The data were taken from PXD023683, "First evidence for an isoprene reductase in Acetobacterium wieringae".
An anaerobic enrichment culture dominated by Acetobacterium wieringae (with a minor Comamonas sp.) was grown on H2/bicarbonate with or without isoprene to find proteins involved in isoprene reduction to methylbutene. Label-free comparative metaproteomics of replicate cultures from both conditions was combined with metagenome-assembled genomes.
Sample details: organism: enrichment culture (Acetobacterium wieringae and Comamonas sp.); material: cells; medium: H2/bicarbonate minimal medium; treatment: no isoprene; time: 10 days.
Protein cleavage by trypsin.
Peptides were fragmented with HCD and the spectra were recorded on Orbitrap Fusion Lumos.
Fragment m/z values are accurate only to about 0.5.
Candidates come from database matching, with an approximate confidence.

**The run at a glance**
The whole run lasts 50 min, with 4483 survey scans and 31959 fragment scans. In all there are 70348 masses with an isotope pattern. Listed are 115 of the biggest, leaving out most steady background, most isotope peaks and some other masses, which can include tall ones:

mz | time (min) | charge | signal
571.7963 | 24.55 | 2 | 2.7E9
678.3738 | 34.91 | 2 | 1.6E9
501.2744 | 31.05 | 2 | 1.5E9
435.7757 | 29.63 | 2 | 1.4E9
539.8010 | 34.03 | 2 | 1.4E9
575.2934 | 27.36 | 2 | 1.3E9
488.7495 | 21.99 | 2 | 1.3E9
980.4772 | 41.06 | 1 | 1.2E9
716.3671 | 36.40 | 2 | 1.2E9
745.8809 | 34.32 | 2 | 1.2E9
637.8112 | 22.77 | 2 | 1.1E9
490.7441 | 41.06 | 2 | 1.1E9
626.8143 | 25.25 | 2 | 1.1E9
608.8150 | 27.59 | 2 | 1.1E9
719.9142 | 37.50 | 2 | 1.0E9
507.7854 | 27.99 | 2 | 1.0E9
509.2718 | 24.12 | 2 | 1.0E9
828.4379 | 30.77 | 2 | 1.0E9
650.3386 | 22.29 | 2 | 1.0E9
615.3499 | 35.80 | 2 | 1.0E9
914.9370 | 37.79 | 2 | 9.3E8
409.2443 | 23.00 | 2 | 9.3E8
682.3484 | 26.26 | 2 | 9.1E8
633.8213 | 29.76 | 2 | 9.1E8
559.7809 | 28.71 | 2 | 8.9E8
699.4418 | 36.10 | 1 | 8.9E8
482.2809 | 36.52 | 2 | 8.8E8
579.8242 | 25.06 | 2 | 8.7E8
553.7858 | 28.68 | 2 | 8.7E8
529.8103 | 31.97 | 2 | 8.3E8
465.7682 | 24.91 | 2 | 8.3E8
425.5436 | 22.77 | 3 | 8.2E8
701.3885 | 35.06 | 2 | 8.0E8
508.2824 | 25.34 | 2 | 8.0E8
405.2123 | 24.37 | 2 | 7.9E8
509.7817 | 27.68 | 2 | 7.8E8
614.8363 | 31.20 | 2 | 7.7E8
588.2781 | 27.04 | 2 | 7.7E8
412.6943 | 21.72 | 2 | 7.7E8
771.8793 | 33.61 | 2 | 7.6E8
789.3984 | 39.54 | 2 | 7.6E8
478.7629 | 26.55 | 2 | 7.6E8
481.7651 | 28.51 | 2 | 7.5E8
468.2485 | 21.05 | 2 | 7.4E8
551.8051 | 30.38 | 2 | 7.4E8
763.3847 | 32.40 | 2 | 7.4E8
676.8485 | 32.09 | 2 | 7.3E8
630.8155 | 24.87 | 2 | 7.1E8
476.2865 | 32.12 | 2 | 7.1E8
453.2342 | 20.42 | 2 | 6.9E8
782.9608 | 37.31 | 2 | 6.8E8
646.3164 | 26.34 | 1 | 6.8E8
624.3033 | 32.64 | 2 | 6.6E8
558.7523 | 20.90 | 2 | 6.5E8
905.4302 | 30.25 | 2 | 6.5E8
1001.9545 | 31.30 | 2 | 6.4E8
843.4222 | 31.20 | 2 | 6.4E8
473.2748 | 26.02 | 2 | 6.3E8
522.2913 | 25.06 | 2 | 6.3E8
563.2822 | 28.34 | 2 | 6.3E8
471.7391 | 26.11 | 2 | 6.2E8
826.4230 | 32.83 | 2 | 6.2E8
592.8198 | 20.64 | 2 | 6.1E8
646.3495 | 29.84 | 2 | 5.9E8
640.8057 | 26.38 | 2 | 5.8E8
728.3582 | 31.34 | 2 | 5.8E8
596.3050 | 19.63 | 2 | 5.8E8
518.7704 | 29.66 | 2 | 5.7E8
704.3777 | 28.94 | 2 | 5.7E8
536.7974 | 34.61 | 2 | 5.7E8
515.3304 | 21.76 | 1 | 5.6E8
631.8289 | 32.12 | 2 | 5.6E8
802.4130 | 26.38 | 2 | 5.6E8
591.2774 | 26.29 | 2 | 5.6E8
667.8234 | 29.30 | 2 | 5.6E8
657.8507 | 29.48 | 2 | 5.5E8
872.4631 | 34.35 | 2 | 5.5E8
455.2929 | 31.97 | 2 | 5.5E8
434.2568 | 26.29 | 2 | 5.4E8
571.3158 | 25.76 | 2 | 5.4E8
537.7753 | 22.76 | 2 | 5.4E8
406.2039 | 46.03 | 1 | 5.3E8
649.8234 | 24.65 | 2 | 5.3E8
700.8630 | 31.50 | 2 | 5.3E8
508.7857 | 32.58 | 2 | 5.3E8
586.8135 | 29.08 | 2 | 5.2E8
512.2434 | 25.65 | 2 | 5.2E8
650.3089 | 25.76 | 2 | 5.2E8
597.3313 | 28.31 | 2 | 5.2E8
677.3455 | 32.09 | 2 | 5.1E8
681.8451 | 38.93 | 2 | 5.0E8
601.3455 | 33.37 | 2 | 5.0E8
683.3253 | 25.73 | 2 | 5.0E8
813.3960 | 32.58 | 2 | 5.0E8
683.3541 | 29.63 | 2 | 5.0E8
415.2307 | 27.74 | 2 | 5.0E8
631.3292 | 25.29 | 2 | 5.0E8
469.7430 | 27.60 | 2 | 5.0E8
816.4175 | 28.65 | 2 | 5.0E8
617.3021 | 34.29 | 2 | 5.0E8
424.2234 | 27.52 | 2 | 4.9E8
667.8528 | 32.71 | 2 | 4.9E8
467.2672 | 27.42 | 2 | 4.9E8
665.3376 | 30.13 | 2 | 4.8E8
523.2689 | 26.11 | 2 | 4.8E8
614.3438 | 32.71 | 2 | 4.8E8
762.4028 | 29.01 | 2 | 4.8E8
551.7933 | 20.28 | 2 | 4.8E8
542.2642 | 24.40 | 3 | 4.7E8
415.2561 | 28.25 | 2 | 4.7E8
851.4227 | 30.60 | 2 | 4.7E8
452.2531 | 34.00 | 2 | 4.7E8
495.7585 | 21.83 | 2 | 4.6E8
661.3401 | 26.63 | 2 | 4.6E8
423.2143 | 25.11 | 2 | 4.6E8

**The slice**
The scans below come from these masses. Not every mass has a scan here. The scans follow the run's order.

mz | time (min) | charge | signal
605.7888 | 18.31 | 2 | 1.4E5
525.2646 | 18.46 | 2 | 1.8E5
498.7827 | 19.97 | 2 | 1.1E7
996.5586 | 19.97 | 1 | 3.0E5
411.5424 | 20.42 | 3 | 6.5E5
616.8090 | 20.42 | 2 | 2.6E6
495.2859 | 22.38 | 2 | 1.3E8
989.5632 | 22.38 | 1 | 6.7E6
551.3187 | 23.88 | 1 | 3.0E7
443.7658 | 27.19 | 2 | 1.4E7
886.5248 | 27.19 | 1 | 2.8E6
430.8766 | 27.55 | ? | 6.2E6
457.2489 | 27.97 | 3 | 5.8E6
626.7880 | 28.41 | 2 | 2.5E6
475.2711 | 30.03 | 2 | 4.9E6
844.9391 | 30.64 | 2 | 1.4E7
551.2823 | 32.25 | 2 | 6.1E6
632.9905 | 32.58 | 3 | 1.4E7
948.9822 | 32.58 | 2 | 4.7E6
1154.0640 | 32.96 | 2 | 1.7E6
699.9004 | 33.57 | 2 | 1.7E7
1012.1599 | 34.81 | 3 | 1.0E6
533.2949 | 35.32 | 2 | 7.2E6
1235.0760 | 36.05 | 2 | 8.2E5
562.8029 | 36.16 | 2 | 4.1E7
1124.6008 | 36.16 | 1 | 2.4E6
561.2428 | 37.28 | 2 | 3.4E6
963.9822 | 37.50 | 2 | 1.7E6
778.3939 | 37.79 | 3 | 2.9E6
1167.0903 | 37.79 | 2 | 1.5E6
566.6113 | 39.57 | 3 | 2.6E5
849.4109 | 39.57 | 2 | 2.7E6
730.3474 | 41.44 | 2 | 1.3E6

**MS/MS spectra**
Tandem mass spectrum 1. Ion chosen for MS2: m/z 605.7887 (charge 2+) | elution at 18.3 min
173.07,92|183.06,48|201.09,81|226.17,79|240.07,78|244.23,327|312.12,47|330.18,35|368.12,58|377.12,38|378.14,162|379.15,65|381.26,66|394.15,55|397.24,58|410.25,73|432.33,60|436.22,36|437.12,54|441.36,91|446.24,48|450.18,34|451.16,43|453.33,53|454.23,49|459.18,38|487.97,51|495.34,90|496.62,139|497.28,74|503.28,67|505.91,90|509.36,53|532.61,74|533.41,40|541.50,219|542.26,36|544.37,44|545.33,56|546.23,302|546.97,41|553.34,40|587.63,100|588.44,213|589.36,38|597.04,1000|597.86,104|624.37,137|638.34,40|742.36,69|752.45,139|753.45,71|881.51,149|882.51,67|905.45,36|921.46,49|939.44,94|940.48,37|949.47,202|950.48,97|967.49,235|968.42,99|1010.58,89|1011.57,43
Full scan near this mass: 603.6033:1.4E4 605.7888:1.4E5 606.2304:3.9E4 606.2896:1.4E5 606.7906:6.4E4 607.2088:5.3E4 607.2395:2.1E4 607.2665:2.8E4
Peak labels: 244.23 is y2, 381.26 is y3, 495.34 is y4, 624.37 is y5, 752.45 is y6, 881.51 is y7, 1010.58 is y8, 505.91 is y8++, 541.50 is y9++, 201.09 is b2, 330.18 is b3, 459.18 is b4, 967.49 is b8, 226.17 is y2-H2O, 183.06 is b2-H2O, 312.12 is b3-H2O, 949.47 is b8-H2O, 173.07 is a2, 939.44 is a8, 441.36 is y7++ or b4-H2O, 597.04 is precursor-H2O++, 753.45 is y6 isotope, 882.51 is y7 isotope, 968.42 is b8 isotope, 1011.57 is y8 isotope
Interpretation: EAEEKENHPK, secure, 99%

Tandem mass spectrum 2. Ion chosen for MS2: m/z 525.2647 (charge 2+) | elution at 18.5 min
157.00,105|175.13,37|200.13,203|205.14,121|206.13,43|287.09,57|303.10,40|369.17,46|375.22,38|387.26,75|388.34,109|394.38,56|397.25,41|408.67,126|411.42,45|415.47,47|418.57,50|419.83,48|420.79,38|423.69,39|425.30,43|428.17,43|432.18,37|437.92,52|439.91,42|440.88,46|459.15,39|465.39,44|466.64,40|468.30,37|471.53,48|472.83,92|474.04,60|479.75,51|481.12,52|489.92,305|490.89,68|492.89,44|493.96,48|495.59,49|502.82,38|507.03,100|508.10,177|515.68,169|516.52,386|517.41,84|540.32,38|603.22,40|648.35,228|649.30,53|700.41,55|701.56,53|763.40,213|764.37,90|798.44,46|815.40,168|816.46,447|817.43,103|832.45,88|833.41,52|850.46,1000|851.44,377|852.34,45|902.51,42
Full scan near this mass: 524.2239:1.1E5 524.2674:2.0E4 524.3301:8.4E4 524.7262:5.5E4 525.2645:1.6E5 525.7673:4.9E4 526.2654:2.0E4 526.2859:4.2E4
Peak labels: 175.13 is y1, 375.22 is y3, 648.35 is y6, 763.40 is y7, 850.46 is y8, 489.92 is y9++, 200.13 is b2, 287.09 is b3, 459.15 is b5, 832.45 is y8-H2O, 516.52 is precursor-H2O++, 649.30 is y6 isotope, 764.37 is y7 isotope, 851.44 is y8 isotope
Interpretation: AKSDGSETVR, secure, 99%

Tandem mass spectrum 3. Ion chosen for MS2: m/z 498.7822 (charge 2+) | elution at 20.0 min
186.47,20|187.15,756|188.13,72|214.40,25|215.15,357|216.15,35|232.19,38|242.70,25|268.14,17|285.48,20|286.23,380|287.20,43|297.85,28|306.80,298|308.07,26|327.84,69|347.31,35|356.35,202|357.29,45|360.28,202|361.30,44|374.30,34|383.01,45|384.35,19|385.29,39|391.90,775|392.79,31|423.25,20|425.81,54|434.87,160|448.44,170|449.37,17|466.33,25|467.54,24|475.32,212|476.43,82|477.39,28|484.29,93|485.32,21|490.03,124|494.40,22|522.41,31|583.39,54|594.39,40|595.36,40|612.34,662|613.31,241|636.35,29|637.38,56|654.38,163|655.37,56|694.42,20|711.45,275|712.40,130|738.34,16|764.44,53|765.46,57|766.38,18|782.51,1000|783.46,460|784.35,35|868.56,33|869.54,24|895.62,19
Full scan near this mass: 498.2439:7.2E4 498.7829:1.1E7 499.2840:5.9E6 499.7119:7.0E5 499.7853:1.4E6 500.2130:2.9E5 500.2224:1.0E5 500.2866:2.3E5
Peak labels: 360.28 is y3, 475.32 is y4, 612.34 is y5, 306.80 is y5++, 711.45 is y6, 356.35 is y6++, 782.51 is y7, 391.90 is y7++, 448.44 is y8++, 215.15 is b2, 286.23 is b3, 385.29 is b4, 522.41 is b5, 637.38 is b6, 594.39 is y5-H2O, 764.44 is y7-H2O, 765.46 is y7-NH3, 187.15 is a2, 494.40 is a5, 490.03 is precursor-H2O++, 361.30 is y3 isotope, 476.43 is y4 isotope, 613.31 is y5 isotope, 712.40 is y6 isotope, 766.38 is y7-NH3 isotope, 783.46 is y7 isotope
Interpretation: TIAVHDGRK, secure, 99%

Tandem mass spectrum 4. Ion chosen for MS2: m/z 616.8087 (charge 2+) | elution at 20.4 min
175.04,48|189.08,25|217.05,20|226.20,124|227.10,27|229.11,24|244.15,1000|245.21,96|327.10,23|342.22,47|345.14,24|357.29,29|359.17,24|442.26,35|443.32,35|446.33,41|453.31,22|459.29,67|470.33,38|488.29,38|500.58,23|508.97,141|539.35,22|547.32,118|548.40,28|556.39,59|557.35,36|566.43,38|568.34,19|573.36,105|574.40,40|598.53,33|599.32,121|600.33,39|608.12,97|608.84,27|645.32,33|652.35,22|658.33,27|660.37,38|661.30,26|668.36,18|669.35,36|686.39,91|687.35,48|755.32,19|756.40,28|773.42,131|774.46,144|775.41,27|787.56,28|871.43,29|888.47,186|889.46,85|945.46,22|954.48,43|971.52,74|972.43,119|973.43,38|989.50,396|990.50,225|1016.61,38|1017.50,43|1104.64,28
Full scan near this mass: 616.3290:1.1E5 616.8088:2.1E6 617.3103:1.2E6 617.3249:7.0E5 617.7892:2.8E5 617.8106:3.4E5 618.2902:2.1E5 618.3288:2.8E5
Peak labels: 244.15 is y2, 359.17 is y3, 446.33 is y4, 547.32 is y5, 660.37 is y6, 774.46 is y7, 888.47 is y8, 1016.61 is y9, 508.97 is y9++, 566.43 is y10++, 217.05 is b2, 345.14 is b3, 459.29 is b4, 573.36 is b5, 686.39 is b6, 787.56 is b7, 989.50 is b9, 226.20 is y2-H2O, 342.22 is y3-NH3, 756.40 is y7-H2O, 871.43 is y8-NH3, 442.26 is b4-NH3, 668.36 is b6-H2O, 669.35 is b6-NH3, 971.52 is b9-H2O, 972.43 is b9-NH3, 189.08 is a2, 608.12 is precursor-H2O++, 548.40 is y5 isotope, 574.40 is b5 isotope, 687.35 is b6 isotope, 775.41 is y7 isotope, 889.46 is y8 isotope, 973.43 is b9-NH3 isotope, 990.50 is b9 isotope
Interpretation: TDKNNITSDPK, secure, 99%

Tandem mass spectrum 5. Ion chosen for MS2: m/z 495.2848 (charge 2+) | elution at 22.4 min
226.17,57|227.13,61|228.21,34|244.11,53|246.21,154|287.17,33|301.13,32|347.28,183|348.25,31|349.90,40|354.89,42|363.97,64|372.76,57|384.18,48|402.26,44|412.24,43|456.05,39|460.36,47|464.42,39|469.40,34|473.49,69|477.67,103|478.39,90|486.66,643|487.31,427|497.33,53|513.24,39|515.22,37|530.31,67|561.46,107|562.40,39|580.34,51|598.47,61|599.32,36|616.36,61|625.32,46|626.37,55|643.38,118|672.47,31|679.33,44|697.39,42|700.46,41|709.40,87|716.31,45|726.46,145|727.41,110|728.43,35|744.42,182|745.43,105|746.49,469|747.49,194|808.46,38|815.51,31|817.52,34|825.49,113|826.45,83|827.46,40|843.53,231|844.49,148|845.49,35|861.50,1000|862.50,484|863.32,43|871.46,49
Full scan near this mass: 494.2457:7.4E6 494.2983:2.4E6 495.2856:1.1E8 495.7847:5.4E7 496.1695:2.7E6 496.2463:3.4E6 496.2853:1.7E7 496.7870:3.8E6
Peak labels: 246.21 is y2, 347.28 is y3, 460.36 is y4, 561.46 is y5, 746.49 is y7, 861.50 is y8, 244.11 is b2, 301.13 is b3, 530.31 is b5, 643.38 is b6, 744.42 is b7, 843.53 is b8, 672.47 is y6-NH3, 226.17 is b2-H2O, 227.13 is b2-NH3, 412.24 is b4-NH3, 513.24 is b5-NH3, 625.32 is b6-H2O, 626.37 is b6-NH3, 726.46 is b7-H2O, 825.49 is b8-H2O, 815.51 is a8, 486.66 is precursor-H2O++, 562.40 is y5 isotope, 745.43 is b7 isotope, 747.49 is y7 isotope, 862.50 is y8 isotope
Interpretation: KDGQTLTVK, secure, 99%

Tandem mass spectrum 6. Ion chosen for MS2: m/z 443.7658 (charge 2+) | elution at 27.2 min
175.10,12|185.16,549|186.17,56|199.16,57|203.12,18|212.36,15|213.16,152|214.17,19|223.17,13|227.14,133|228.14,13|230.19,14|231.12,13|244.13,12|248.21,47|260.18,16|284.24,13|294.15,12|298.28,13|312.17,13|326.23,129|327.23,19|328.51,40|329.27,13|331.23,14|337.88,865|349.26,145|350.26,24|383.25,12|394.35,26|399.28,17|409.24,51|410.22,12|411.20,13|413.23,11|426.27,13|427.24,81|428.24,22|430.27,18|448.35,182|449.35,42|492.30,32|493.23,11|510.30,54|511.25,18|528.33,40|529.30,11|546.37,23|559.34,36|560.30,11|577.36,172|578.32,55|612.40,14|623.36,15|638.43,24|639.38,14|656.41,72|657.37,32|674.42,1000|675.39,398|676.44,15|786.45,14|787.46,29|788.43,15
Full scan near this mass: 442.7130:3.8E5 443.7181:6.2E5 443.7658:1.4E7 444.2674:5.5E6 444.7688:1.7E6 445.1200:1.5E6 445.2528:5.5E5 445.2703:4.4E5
Peak labels: 248.21 is y2, 349.26 is y3, 448.35 is y4, 577.36 is y5, 674.42 is y6, 337.88 is y6++, 787.46 is y7, 394.35 is y7++, 213.16 is b2, 559.34 is y5-H2O, 656.41 is y6-H2O, 185.16 is a2, 510.30 is a5, 350.26 is y3 isotope, 449.35 is y4 isotope, 578.32 is y5 isotope, 675.39 is y6 isotope, 788.43 is y7 isotope
Interpretation: VLPEVTTK, probable, 95%

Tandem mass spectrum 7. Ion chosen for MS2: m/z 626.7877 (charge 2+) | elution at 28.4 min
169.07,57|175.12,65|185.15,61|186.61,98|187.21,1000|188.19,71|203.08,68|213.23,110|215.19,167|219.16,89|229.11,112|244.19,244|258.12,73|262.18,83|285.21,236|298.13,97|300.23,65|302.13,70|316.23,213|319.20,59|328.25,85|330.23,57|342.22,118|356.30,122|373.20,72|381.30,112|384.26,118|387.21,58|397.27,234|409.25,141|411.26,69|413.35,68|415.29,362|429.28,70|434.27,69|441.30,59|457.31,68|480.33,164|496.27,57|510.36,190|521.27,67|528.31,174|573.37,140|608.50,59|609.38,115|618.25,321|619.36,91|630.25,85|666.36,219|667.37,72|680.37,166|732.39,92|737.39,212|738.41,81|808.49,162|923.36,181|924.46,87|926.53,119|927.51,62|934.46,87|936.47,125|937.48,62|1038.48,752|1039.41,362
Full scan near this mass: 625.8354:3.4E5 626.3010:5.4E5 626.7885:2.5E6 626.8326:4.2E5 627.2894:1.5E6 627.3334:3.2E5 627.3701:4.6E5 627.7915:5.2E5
Peak labels: 262.18 is y2, 409.25 is y3, 480.33 is y4, 609.38 is y5, 666.36 is y6, 737.39 is y7, 808.49 is y8, 923.36 is y9, 1038.48 is y10, 215.19 is b2, 330.23 is b3, 244.19 is y2-H2O, 187.21 is a2, 302.13 is a3, 618.25 is precursor-H2O++, 667.37 is y6 isotope, 738.41 is y7 isotope, 924.46 is y9 isotope, 1039.41 is y10 isotope
Interpretation: TIDDAAGEAFDK, secure, 98%

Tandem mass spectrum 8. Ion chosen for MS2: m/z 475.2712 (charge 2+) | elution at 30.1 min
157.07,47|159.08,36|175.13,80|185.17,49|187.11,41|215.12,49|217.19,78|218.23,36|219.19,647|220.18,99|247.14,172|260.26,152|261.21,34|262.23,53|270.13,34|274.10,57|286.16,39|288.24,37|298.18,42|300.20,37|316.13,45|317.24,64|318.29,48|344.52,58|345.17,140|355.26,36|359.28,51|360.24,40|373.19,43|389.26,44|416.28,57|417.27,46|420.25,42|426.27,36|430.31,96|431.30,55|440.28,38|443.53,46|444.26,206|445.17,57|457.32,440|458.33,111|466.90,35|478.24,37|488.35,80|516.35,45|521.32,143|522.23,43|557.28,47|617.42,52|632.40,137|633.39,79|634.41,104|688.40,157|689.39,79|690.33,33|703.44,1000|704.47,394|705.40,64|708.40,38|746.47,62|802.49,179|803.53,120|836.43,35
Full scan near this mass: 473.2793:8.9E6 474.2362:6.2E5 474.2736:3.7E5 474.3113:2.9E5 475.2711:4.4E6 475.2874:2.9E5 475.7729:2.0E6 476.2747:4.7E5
Peak labels: 260.26 is y2, 359.28 is y3, 430.31 is y4, 632.40 is y6, 703.44 is y7, 802.49 is y8, 247.14 is b2, 300.20 is b3-H2O, 219.19 is a2, 704.47 is y7 isotope
Interpretation: FVASDAVLK, probable, 95%

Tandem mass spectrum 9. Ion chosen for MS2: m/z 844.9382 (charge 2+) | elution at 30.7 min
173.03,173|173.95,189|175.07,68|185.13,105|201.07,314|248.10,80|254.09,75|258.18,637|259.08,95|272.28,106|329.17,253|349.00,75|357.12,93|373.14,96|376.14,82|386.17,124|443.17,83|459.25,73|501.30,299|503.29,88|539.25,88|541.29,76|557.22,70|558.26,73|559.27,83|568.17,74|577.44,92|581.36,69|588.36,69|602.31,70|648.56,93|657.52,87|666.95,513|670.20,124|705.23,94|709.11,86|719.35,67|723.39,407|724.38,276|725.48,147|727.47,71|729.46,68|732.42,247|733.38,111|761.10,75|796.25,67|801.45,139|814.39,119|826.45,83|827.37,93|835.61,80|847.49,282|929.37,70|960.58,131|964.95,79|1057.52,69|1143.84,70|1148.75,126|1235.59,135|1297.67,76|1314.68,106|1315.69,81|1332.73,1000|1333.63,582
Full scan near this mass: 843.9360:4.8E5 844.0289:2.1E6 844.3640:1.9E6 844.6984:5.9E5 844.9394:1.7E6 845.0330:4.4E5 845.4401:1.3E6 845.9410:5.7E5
Peak labels: 248.10 is y2, 501.30 is y5, 588.36 is y6, 732.42 is y8, 847.49 is y9, 960.58 is y10, 1148.75 is y12, 1235.59 is y13, 1332.73 is y14, 666.95 is y14++, 801.45 is y17++, 201.07 is b2, 258.18 is b3, 357.12 is b4, 541.29 is b6, 729.46 is b8, 386.17 is y4-H2O, 173.03 is a2, 329.17 is a4 or y3-H2O, 1314.68 is y14-H2O or a15, 733.38 is y8 isotope, 1333.63 is y14 isotope
Interpretation: SLGVPSSTLDGSSPGVTK, secure, 99%

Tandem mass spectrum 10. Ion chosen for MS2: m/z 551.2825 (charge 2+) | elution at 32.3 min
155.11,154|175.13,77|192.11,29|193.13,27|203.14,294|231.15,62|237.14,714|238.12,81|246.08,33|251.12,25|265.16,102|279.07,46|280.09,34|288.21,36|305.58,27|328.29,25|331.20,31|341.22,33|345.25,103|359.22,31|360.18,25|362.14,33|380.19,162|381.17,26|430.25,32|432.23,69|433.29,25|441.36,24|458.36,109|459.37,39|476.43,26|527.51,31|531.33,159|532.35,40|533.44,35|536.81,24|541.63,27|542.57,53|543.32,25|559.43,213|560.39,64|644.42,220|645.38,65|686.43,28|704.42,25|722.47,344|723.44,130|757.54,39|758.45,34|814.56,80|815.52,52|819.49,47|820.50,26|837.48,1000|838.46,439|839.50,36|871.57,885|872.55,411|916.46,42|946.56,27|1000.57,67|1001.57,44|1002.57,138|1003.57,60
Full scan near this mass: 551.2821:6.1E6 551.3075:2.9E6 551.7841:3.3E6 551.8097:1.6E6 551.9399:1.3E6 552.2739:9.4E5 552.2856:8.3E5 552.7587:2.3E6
Peak labels: 175.13 is y1, 288.21 is y2, 345.25 is y3, 458.36 is y4, 559.43 is y5, 722.47 is y6, 837.48 is y7, 1000.57 is y8, 265.16 is b2, 380.19 is b3, 644.42 is b5, 814.56 is b7, 328.29 is y3-NH3, 441.36 is y4-NH3, 704.42 is y6-H2O, 819.49 is y7-H2O, 362.14 is b3-H2O, 237.14 is a2, 381.17 is b3 isotope, 459.37 is y4 isotope, 560.39 is y5 isotope, 645.38 is b5 isotope, 723.44 is y6 isotope, 815.52 is b7 isotope, 838.46 is y7 isotope, 1001.57 is y8 isotope
Interpretation: TYDYTIGLR, secure, 99%

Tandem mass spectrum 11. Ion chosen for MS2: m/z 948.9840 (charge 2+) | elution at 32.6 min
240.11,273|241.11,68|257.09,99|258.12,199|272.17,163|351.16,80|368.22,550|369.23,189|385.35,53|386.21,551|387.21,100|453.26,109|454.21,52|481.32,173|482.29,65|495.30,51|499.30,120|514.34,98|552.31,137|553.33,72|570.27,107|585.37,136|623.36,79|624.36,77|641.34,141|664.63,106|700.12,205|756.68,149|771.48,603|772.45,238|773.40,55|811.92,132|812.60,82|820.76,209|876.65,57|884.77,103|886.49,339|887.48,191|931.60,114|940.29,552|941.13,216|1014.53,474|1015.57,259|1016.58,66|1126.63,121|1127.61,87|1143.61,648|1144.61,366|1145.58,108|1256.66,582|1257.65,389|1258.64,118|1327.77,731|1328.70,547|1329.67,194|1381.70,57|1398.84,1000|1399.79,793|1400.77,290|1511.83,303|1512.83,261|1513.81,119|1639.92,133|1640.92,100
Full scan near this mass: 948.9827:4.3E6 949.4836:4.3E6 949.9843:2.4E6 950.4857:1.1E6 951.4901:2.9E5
Peak labels: 272.17 is y2, 514.34 is y4, 585.37 is y5, 771.48 is y6, 886.49 is y7, 1014.53 is y8, 1143.61 is y9, 1256.66 is y10, 1327.77 is y11, 664.63 is y11++, 1398.84 is y12, 700.12 is y12++, 1511.83 is y13, 1639.92 is y14, 820.76 is y14++, 884.77 is y15++, 258.12 is b2, 499.30 is b4, 570.27 is b5, 641.34 is b6, 1126.63 is b10, 1381.70 is y12-NH3, 240.11 is b2-H2O, 481.32 is b4-H2O, 552.31 is b5-H2O, 623.36 is b6-H2O, 368.22 is b3-H2O or y3-H2O, 386.21 is y3 or b3, 756.68 is y13++ or b13++, 940.29 is precursor-H2O++, 772.45 is y6 isotope, 887.48 is y7 isotope, 1015.57 is y8 isotope, 1127.61 is b10 isotope, 1144.61 is y9 isotope, 1257.65 is y10 isotope, 1328.70 is y11 isotope, 1399.79 is y12 isotope, 1512.83 is y13 isotope, 1640.92 is y14 isotope
Interpretation: EQQIAALEKDWAQNPR, secure, 99%

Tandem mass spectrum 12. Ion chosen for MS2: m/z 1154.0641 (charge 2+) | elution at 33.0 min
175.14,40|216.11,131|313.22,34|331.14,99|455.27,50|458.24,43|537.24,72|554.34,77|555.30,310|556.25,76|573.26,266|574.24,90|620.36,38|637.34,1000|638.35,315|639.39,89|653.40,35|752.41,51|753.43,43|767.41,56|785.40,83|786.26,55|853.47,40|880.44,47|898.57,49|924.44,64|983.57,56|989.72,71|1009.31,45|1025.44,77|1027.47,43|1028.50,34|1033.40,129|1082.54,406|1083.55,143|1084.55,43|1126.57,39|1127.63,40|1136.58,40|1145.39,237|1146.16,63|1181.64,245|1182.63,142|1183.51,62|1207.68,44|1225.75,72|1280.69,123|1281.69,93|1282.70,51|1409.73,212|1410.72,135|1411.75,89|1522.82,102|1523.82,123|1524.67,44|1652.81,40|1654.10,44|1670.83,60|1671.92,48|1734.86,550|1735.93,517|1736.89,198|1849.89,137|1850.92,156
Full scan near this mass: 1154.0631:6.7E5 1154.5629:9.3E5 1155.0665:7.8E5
Peak labels: 175.14 is y1, 637.34 is y5, 752.41 is y6, 853.47 is y7, 924.44 is y8, 1025.44 is y9, 1082.54 is y10, 1181.64 is y11, 1280.69 is y12, 1409.73 is y13, 1522.82 is y14, 1734.86 is y16, 1849.89 is y17, 989.72 is y18++, 1033.40 is y19++, 458.24 is b4, 573.26 is b5, 785.40 is b7, 898.57 is b8, 1027.47 is b9, 1126.57 is b10, 1225.75 is b11, 1282.70 is b12, 1670.83 is b16, 620.36 is y5-NH3, 313.22 is b3-NH3, 555.30 is b5-H2O, 653.40 is b6-NH3, 767.41 is b7-H2O, 880.44 is b8-H2O, 1207.68 is b11-H2O, 1652.81 is b16-H2O, 1145.39 is precursor-H2O++, 574.24 is b5 isotope, 638.35 is y5 isotope, 786.26 is b7 isotope, 1028.50 is b9 isotope, 1083.55 is y10 isotope, 1182.63 is y11 isotope, 1281.69 is y12 isotope, 1410.72 is y13 isotope, 1671.92 is b16 isotope, 1735.93 is y16 isotope, 1850.92 is y17 isotope
Interpretation: EISKDPDIEVVGTATDPYMAR, secure, 99%

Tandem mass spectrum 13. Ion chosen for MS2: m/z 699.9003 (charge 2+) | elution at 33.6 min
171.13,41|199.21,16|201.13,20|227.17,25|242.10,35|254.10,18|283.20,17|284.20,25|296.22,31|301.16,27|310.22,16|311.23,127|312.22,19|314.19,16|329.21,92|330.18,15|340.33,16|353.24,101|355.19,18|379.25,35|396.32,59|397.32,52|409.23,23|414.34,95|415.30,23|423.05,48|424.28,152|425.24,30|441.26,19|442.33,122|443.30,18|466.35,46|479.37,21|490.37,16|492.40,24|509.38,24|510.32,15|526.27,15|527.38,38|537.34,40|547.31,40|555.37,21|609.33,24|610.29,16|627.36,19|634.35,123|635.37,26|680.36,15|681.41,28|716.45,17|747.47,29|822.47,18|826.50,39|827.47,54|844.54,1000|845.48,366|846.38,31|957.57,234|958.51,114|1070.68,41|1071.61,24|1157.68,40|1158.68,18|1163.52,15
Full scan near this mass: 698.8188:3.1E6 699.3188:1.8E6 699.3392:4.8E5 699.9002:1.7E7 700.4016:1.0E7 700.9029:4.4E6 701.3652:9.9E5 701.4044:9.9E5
Peak labels: 547.31 is y6, 634.35 is y7, 844.54 is y9, 957.57 is y10, 479.37 is y10++, 1070.68 is y11, 1157.68 is y12, 171.13 is b2, 242.10 is b3, 329.21 is b4, 442.33 is b5, 555.37 is b6, 201.13 is y2-NH3, 826.50 is y9-H2O, 827.47 is y9-NH3, 311.23 is b4-H2O, 424.28 is b5-H2O, 537.34 is b6-H2O, 414.34 is a5, 527.38 is a6, 443.30 is b5 isotope, 635.37 is y7 isotope, 845.48 is y9 isotope, 958.51 is y10 isotope, 1071.61 is y11 isotope, 1158.68 is y12 isotope
Interpretation: LGASIIPISGGNTAK, secure, 99%

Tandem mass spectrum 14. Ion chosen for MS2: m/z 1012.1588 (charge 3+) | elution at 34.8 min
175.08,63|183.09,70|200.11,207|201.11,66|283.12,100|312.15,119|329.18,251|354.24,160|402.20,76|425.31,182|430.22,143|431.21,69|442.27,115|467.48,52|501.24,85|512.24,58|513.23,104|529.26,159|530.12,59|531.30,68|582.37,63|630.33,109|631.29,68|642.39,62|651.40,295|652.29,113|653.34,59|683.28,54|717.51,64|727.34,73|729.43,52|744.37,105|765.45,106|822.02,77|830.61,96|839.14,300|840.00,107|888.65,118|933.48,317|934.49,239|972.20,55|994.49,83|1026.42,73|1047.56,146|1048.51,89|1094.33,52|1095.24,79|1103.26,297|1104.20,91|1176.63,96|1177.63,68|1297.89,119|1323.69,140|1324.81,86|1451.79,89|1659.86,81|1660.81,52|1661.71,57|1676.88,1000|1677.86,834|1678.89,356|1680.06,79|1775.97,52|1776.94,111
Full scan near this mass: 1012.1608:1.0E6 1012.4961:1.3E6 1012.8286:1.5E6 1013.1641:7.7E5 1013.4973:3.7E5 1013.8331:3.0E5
Peak labels: 175.08 is y1, 425.31 is y3, 651.40 is y5, 765.45 is y6, 933.48 is y8, 467.48 is y8++, 1047.56 is y9, 1176.63 is y10, 1323.69 is y11, 1451.79 is y12, 1676.88 is y14, 839.14 is y14++, 1775.97 is y15, 888.65 is y15++, 1103.26 is y19++, 200.11 is b2, 329.18 is b3, 442.27 is b4, 513.23 is b5, 642.39 is b6, 729.43 is b7, 630.33 is b12++, 994.49 is b18++, 1659.86 is y14-NH3, 183.09 is b2-NH3, 312.15 is y2 or b3-NH3, 652.29 is y5 isotope, 934.49 is y8 isotope, 1048.51 is y9 isotope, 1177.63 is y10 isotope, 1324.81 is y11 isotope, 1660.81 is y14-NH3 isotope, 1677.86 is y14 isotope
Interpretation: AQELAESTPNAFVPQQFENPANPEIHR, secure, 99%

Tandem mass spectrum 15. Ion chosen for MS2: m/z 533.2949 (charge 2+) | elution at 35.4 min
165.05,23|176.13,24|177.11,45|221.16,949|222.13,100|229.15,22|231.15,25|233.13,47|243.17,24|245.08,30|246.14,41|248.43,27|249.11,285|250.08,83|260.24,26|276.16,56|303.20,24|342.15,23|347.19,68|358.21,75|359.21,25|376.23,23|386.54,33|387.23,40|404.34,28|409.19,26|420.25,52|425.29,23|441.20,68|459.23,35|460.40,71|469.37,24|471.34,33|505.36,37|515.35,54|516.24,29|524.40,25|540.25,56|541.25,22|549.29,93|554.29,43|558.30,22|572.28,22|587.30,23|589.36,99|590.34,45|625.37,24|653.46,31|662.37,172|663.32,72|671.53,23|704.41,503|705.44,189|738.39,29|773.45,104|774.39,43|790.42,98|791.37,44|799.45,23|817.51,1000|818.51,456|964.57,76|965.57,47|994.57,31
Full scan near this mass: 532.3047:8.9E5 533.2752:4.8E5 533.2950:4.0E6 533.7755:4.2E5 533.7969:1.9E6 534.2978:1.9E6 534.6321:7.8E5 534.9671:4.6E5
Peak labels: 246.14 is y2, 347.19 is y3, 460.40 is y4, 589.36 is y5, 704.41 is y6, 817.51 is y7, 964.57 is y8, 249.11 is b2, 229.15 is y2-NH3, 799.45 is y7-H2O, 231.15 is b2-H2O, 459.23 is b4-H2O, 221.16 is a2, 590.34 is y5 isotope, 705.44 is y6 isotope, 818.51 is y7 isotope, 965.57 is y8 isotope
Interpretation: TFIDELTVK, secure, 99%

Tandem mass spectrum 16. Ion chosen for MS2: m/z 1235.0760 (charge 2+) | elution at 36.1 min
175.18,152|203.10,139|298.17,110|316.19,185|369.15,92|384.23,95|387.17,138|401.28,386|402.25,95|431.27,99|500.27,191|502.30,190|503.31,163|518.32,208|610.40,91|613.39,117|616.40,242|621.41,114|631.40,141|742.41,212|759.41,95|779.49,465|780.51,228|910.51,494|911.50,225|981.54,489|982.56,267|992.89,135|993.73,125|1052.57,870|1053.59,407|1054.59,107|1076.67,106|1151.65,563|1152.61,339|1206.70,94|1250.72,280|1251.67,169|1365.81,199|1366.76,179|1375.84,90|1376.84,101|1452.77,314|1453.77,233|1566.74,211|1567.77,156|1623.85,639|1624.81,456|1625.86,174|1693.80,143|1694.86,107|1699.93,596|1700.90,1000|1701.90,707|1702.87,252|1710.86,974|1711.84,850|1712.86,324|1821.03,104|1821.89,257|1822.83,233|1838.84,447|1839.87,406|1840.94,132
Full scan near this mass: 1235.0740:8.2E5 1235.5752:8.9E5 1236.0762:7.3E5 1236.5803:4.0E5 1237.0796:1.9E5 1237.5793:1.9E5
Peak labels: 401.28 is y3, 502.30 is y4, 616.40 is y5, 779.49 is y6, 910.51 is y7, 981.54 is y8, 1052.57 is y9, 1151.65 is y10, 1250.72 is y11, 1365.81 is y12, 1452.77 is y13, 1566.74 is y14, 1623.85 is y15, 1710.86 is y16, 1838.84 is y17, 203.10 is b2, 316.19 is b3, 431.27 is b4, 518.32 is b5, 631.40 is b6, 759.41 is b7, 384.23 is y3-NH3, 1693.80 is y16-NH3, 1821.89 is y17-NH3, 298.17 is b3-H2O, 500.27 is b5-H2O, 613.39 is b6-H2O, 742.41 is b7-NH3, 175.18 is y1 or a2, 402.25 is y3 isotope, 780.51 is y6 isotope, 911.50 is y7 isotope, 982.56 is y8 isotope, 1053.59 is y9 isotope, 1152.61 is y10 isotope, 1251.67 is y11 isotope, 1366.76 is y12 isotope, 1453.77 is y13 isotope, 1567.77 is y14 isotope, 1624.81 is y15 isotope, 1694.86 is y16-NH3 isotope, 1711.84 is y16 isotope, 1822.83 is y17-NH3 isotope, 1839.87 is y17 isotope
Interpretation: AMIDSLQSGNSDVVAAMYNTPER, secure, 99%

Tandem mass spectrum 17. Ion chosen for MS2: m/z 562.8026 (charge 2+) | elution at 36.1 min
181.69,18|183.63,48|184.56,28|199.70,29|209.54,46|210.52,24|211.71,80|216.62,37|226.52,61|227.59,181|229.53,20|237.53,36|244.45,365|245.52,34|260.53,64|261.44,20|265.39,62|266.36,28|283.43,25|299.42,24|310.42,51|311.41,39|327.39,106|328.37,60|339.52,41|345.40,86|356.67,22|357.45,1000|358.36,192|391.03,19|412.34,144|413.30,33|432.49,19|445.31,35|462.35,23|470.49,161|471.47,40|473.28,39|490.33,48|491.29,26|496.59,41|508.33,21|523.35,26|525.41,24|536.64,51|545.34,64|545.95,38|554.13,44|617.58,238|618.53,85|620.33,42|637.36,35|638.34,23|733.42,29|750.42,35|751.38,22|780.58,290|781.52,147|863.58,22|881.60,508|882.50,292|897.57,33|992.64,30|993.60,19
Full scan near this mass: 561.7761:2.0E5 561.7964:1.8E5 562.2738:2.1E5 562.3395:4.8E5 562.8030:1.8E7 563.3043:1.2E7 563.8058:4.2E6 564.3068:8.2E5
Peak labels: 260.53 is y2, 357.45 is y3, 470.49 is y4, 617.58 is y5, 780.58 is y6, 881.60 is y7, 244.45 is b2, 345.40 is b3, 508.33 is b4, 863.58 is y7-H2O, 992.64 is y8-NH3, 327.39 is b3-H2O, 490.33 is b4-H2O, 637.36 is b5-H2O, 750.42 is b6-H2O, 358.36 is y3 isotope, 471.47 is y4 isotope, 618.53 is y5 isotope, 781.52 is y6 isotope, 882.50 is y7 isotope, 993.60 is y8-NH3 isotope
Interpretation: DQTYFIPLK, secure, 99%

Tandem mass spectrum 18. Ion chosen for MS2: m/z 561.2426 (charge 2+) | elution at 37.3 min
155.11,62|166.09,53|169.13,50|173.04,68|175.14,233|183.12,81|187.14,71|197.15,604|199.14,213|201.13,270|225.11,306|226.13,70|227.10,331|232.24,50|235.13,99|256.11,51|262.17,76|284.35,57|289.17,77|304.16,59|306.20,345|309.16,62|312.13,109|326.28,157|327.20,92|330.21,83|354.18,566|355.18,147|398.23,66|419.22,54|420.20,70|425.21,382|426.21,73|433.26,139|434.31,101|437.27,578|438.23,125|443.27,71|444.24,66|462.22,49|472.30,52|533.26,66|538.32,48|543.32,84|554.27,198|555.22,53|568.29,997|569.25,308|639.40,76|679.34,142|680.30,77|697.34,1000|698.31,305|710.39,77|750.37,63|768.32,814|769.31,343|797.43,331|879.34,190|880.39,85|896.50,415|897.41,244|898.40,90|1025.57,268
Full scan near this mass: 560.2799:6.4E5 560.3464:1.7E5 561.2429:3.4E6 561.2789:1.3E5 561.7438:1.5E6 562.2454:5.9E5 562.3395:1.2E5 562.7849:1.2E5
Peak labels: 175.14 is y1, 306.20 is y2, 437.27 is y3, 568.29 is y4, 697.34 is y5, 768.32 is y6, 897.41 is y7, 225.11 is b2, 354.18 is b3, 425.21 is b4, 554.27 is b5, 289.17 is y2-NH3, 419.22 is y3-H2O, 420.20 is y3-NH3, 679.34 is y5-H2O, 750.37 is y6-H2O, 879.34 is y7-H2O, 197.15 is a2, 326.28 is a3, 355.18 is b3 isotope, 426.21 is b4 isotope, 438.23 is y3 isotope, 555.22 is b5 isotope, 569.25 is y4 isotope, 698.31 is y5 isotope, 769.31 is y6 isotope, 898.40 is y7 isotope
Interpretation: [-17.0265]-QIEAEMMMR, secure, 99%

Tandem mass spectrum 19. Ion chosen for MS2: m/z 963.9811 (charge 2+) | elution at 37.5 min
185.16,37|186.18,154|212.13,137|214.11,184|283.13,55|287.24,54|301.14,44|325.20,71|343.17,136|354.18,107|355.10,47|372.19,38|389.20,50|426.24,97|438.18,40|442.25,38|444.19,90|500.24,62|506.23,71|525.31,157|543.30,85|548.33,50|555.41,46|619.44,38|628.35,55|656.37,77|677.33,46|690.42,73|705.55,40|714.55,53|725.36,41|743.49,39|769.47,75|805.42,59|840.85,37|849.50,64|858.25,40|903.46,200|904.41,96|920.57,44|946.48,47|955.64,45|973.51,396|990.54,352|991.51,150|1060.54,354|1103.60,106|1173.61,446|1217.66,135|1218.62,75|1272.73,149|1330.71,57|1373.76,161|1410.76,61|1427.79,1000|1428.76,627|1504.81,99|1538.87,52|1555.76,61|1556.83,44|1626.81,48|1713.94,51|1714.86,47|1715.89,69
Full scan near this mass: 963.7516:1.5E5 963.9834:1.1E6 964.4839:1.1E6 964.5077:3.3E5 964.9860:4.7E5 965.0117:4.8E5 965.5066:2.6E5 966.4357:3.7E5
Peak labels: 548.33 is y4, 677.33 is y5, 903.46 is y7, 990.54 is y8, 1103.60 is y9, 1217.66 is y10, 1330.71 is y11, 1427.79 is y12, 714.55 is y12++, 1555.76 is y13, 1626.81 is y14, 1713.94 is y15, 214.11 is b2, 301.14 is b3, 372.19 is b4, 500.24 is b5, 287.24 is y2-NH3, 973.51 is y8-NH3, 543.30 is y9-H2O++, 1410.76 is y12-NH3, 705.55 is y12-H2O++, 1538.87 is y13-NH3, 769.47 is y13-H2O++, 283.13 is b3-H2O, 354.18 is b4-H2O, 920.57 is b9-NH3, 186.18 is a2, 904.41 is y7 isotope, 991.51 is y8 isotope, 1218.62 is y10 isotope, 1428.76 is y12 isotope, 1556.83 is y13 isotope, 1714.86 is y15 isotope
Interpretation: NVSAQPLNISPEELMER, secure, 99%

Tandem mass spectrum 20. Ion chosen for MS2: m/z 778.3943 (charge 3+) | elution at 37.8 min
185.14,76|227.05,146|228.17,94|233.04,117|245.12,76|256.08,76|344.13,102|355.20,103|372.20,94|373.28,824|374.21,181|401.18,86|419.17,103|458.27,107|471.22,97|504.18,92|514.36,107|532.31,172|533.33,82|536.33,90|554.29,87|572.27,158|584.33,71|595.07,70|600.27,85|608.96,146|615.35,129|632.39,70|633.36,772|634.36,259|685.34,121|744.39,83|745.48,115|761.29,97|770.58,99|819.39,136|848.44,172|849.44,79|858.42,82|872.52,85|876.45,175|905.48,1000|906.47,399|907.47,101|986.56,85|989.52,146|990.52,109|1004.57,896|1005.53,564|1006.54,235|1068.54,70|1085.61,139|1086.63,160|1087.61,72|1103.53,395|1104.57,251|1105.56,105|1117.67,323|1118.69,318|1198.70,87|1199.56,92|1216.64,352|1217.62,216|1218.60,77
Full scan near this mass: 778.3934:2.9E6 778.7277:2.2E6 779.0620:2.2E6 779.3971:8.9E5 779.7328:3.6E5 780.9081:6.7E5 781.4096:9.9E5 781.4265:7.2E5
Peak labels: 373.28 is y3, 536.33 is y4, 761.29 is y6, 848.44 is y7, 905.48 is y8, 1004.57 is y9, 1117.67 is y10, 233.04 is b2, 419.17 is b4, 532.31 is b5, 819.39 is b8, 876.45 is b9, 989.52 is b10, 1103.53 is b11, 1216.64 is b12, 608.96 is b12++, 355.20 is y3-H2O, 744.39 is y6-NH3, 344.13 is b3-H2O, 401.18 is b4-H2O, 514.36 is b5-H2O, 858.42 is b9-H2O, 615.35 is b6-H2O or y5-H2O, 633.36 is y5 or b6, 986.56 is y19++ or y9-H2O, 374.21 is y3 isotope, 533.33 is b5 isotope, 849.44 is y7 isotope, 906.47 is y8 isotope, 990.52 is b10 isotope, 1005.53 is y9 isotope, 1104.57 is b11 isotope, 1217.62 is b12 isotope
Interpretation: MTEGITGEGLNIIVGSQPYPEK, secure, 99%

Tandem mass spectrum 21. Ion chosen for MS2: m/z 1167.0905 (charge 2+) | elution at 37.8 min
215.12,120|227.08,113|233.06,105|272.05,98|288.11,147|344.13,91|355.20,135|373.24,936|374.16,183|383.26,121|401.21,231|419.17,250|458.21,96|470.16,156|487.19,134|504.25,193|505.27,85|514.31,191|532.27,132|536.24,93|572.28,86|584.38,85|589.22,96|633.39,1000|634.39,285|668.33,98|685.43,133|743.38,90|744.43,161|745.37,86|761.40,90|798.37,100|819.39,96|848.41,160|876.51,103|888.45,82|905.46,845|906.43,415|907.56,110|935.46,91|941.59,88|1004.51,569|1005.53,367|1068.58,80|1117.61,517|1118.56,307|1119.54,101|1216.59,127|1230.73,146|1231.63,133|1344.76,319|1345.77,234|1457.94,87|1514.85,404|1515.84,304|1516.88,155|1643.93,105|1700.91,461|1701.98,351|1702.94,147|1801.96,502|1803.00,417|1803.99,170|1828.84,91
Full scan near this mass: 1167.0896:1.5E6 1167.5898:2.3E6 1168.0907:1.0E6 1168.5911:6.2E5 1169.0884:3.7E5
Same neutral mass as scan 20, at another charge and at about the same time. The peaks in common include that scan's b12, y3, y4, y6, y7, y8, y9 and y10.
Peak labels: 373.24 is y3, 536.24 is y4, 633.39 is y5, 761.40 is y6, 848.41 is y7, 905.46 is y8, 1004.51 is y9, 1117.61 is y10, 1230.73 is y11, 1344.76 is y12, 1457.94 is y13, 1514.85 is y14, 1643.93 is y15, 1700.91 is y16, 1801.96 is y17, 233.06 is b2, 419.17 is b4, 532.27 is b5, 819.39 is b8, 876.51 is b9, 1216.59 is b12, 355.20 is y3-H2O, 743.38 is y6-H2O, 744.43 is y6-NH3, 888.45 is y8-NH3, 215.12 is b2-H2O, 344.13 is b3-H2O, 401.21 is b4-H2O, 514.31 is b5-H2O, 504.25 is a5, 374.16 is y3 isotope, 634.39 is y5 isotope, 745.37 is y6-NH3 isotope, 906.43 is y8 isotope, 1005.53 is y9 isotope, 1118.56 is y10 isotope, 1231.63 is y11 isotope, 1345.77 is y12 isotope, 1515.84 is y14 isotope, 1701.98 is y16 isotope, 1803.00 is y17 isotope
Interpretation: MTEGITGEGLNIIVGSQPYPEK, secure, 99%

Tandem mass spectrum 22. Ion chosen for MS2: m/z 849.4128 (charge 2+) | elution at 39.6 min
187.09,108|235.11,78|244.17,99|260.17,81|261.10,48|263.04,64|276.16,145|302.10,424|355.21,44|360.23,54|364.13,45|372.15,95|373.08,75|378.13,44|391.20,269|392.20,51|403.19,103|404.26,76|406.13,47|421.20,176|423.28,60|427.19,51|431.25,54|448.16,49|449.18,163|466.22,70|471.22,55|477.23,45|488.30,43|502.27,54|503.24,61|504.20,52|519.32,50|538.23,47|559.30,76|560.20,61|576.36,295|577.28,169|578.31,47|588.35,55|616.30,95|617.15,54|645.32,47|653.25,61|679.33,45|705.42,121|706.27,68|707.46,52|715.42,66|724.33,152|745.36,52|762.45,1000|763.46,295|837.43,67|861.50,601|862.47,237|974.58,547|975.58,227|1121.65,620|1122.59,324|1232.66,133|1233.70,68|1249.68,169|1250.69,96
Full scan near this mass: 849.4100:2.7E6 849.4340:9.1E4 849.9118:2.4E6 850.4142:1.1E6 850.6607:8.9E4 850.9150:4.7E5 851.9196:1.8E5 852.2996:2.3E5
Peak labels: 260.17 is y2, 391.20 is y3, 519.32 is y4, 576.36 is y5, 705.42 is y6, 762.45 is y7, 861.50 is y8, 974.58 is y9, 1121.65 is y10, 1249.68 is y11, 187.09 is b2, 302.10 is b3, 449.18 is b4, 577.28 is b5, 724.33 is b6, 837.43 is b7, 502.27 is y4-NH3, 745.36 is y7-NH3, 1232.66 is y11-NH3, 421.20 is a4, 392.20 is y3 isotope, 578.31 is b5 isotope, 763.46 is y7 isotope, 862.47 is y8 isotope, 975.58 is y9 isotope, 1233.70 is y11-NH3 isotope, 1250.69 is y11 isotope
Interpretation: ADDFQFLVGEGQMLK, secure, 99%

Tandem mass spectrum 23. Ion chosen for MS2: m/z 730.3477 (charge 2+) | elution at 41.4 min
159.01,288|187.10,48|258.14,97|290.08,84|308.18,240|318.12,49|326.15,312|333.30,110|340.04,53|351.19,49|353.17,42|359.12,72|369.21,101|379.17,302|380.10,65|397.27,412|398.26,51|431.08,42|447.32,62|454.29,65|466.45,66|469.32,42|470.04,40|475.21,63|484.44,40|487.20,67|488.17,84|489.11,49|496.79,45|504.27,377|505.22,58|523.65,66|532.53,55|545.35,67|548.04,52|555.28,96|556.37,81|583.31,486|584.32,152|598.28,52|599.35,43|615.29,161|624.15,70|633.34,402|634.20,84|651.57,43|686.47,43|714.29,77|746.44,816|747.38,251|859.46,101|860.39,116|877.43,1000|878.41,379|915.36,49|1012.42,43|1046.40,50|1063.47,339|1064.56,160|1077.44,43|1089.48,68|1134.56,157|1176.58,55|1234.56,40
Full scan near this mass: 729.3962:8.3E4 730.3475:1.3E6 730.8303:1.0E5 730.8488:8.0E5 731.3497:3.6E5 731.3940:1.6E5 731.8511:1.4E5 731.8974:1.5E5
Peak labels: 333.30 is y3, 447.32 is y4, 504.27 is y5, 633.34 is y6, 746.44 is y7, 877.43 is y8, 1063.47 is y9, 1134.56 is y10, 326.15 is b3, 397.27 is b4, 583.31 is b5, 714.29 is b6, 258.14 is y2-H2O, 487.20 is y5-NH3, 615.29 is y6-H2O, 859.46 is y8-H2O, 860.39 is y8-NH3, 1046.40 is y9-NH3, 308.18 is b3-H2O, 379.17 is b4-H2O, 369.21 is a4, 555.28 is a5, 159.01 is imm(W), 380.10 is b4-H2O isotope, 398.26 is b4 isotope, 505.22 is y5 isotope, 584.32 is b5 isotope, 634.20 is y6 isotope, 747.38 is y7 isotope, 878.41 is y8 isotope, 1064.56 is y9 isotope
Interpretation: [-17.0265]-QLTAWMLEGNGEK, secure, 99%

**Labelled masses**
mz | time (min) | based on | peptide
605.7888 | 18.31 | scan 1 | EAEEKENHPK
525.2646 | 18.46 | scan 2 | AKSDGSETVR
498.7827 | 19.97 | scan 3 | TIAVHDGRK
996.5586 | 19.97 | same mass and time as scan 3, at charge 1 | TIAVHDGRK
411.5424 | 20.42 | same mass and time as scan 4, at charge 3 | TDKNNITSDPK
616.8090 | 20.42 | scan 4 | TDKNNITSDPK
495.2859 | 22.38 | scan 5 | KDGQTLTVK
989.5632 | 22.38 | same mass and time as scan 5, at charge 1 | KDGQTLTVK
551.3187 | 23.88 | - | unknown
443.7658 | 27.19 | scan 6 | VLPEVTTK
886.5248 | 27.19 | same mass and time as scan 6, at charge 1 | VLPEVTTK
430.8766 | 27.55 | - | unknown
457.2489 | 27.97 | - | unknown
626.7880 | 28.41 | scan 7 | TIDDAAGEAFDK
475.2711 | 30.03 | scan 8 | FVASDAVLK
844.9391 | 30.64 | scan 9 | SLGVPSSTLDGSSPGVTK
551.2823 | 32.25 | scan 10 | TYDYTIGLR
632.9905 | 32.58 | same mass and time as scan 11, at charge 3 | EQQIAALEKDWAQNPR
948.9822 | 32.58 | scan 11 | EQQIAALEKDWAQNPR
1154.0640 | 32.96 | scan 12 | EISKDPDIEVVGTATDPYMAR
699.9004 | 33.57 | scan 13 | LGASIIPISGGNTAK
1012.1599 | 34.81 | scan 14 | AQELAESTPNAFVPQQFENPANPEIHR
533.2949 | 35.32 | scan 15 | TFIDELTVK
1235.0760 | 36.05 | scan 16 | AMIDSLQSGNSDVVAAMYNTPER
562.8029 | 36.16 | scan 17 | DQTYFIPLK
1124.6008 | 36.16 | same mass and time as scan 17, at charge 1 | DQTYFIPLK
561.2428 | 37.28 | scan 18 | [-17.0265]-QIEAEMMMR
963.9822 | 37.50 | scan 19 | NVSAQPLNISPEELMER
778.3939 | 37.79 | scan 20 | MTEGITGEGLNIIVGSQPYPEK
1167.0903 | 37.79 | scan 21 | MTEGITGEGLNIIVGSQPYPEK
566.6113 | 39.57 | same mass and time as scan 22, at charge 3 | ADDFQFLVGEGQMLK
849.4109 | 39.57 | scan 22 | ADDFQFLVGEGQMLK
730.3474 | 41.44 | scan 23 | [-17.0265]-QLTAWMLEGNGEK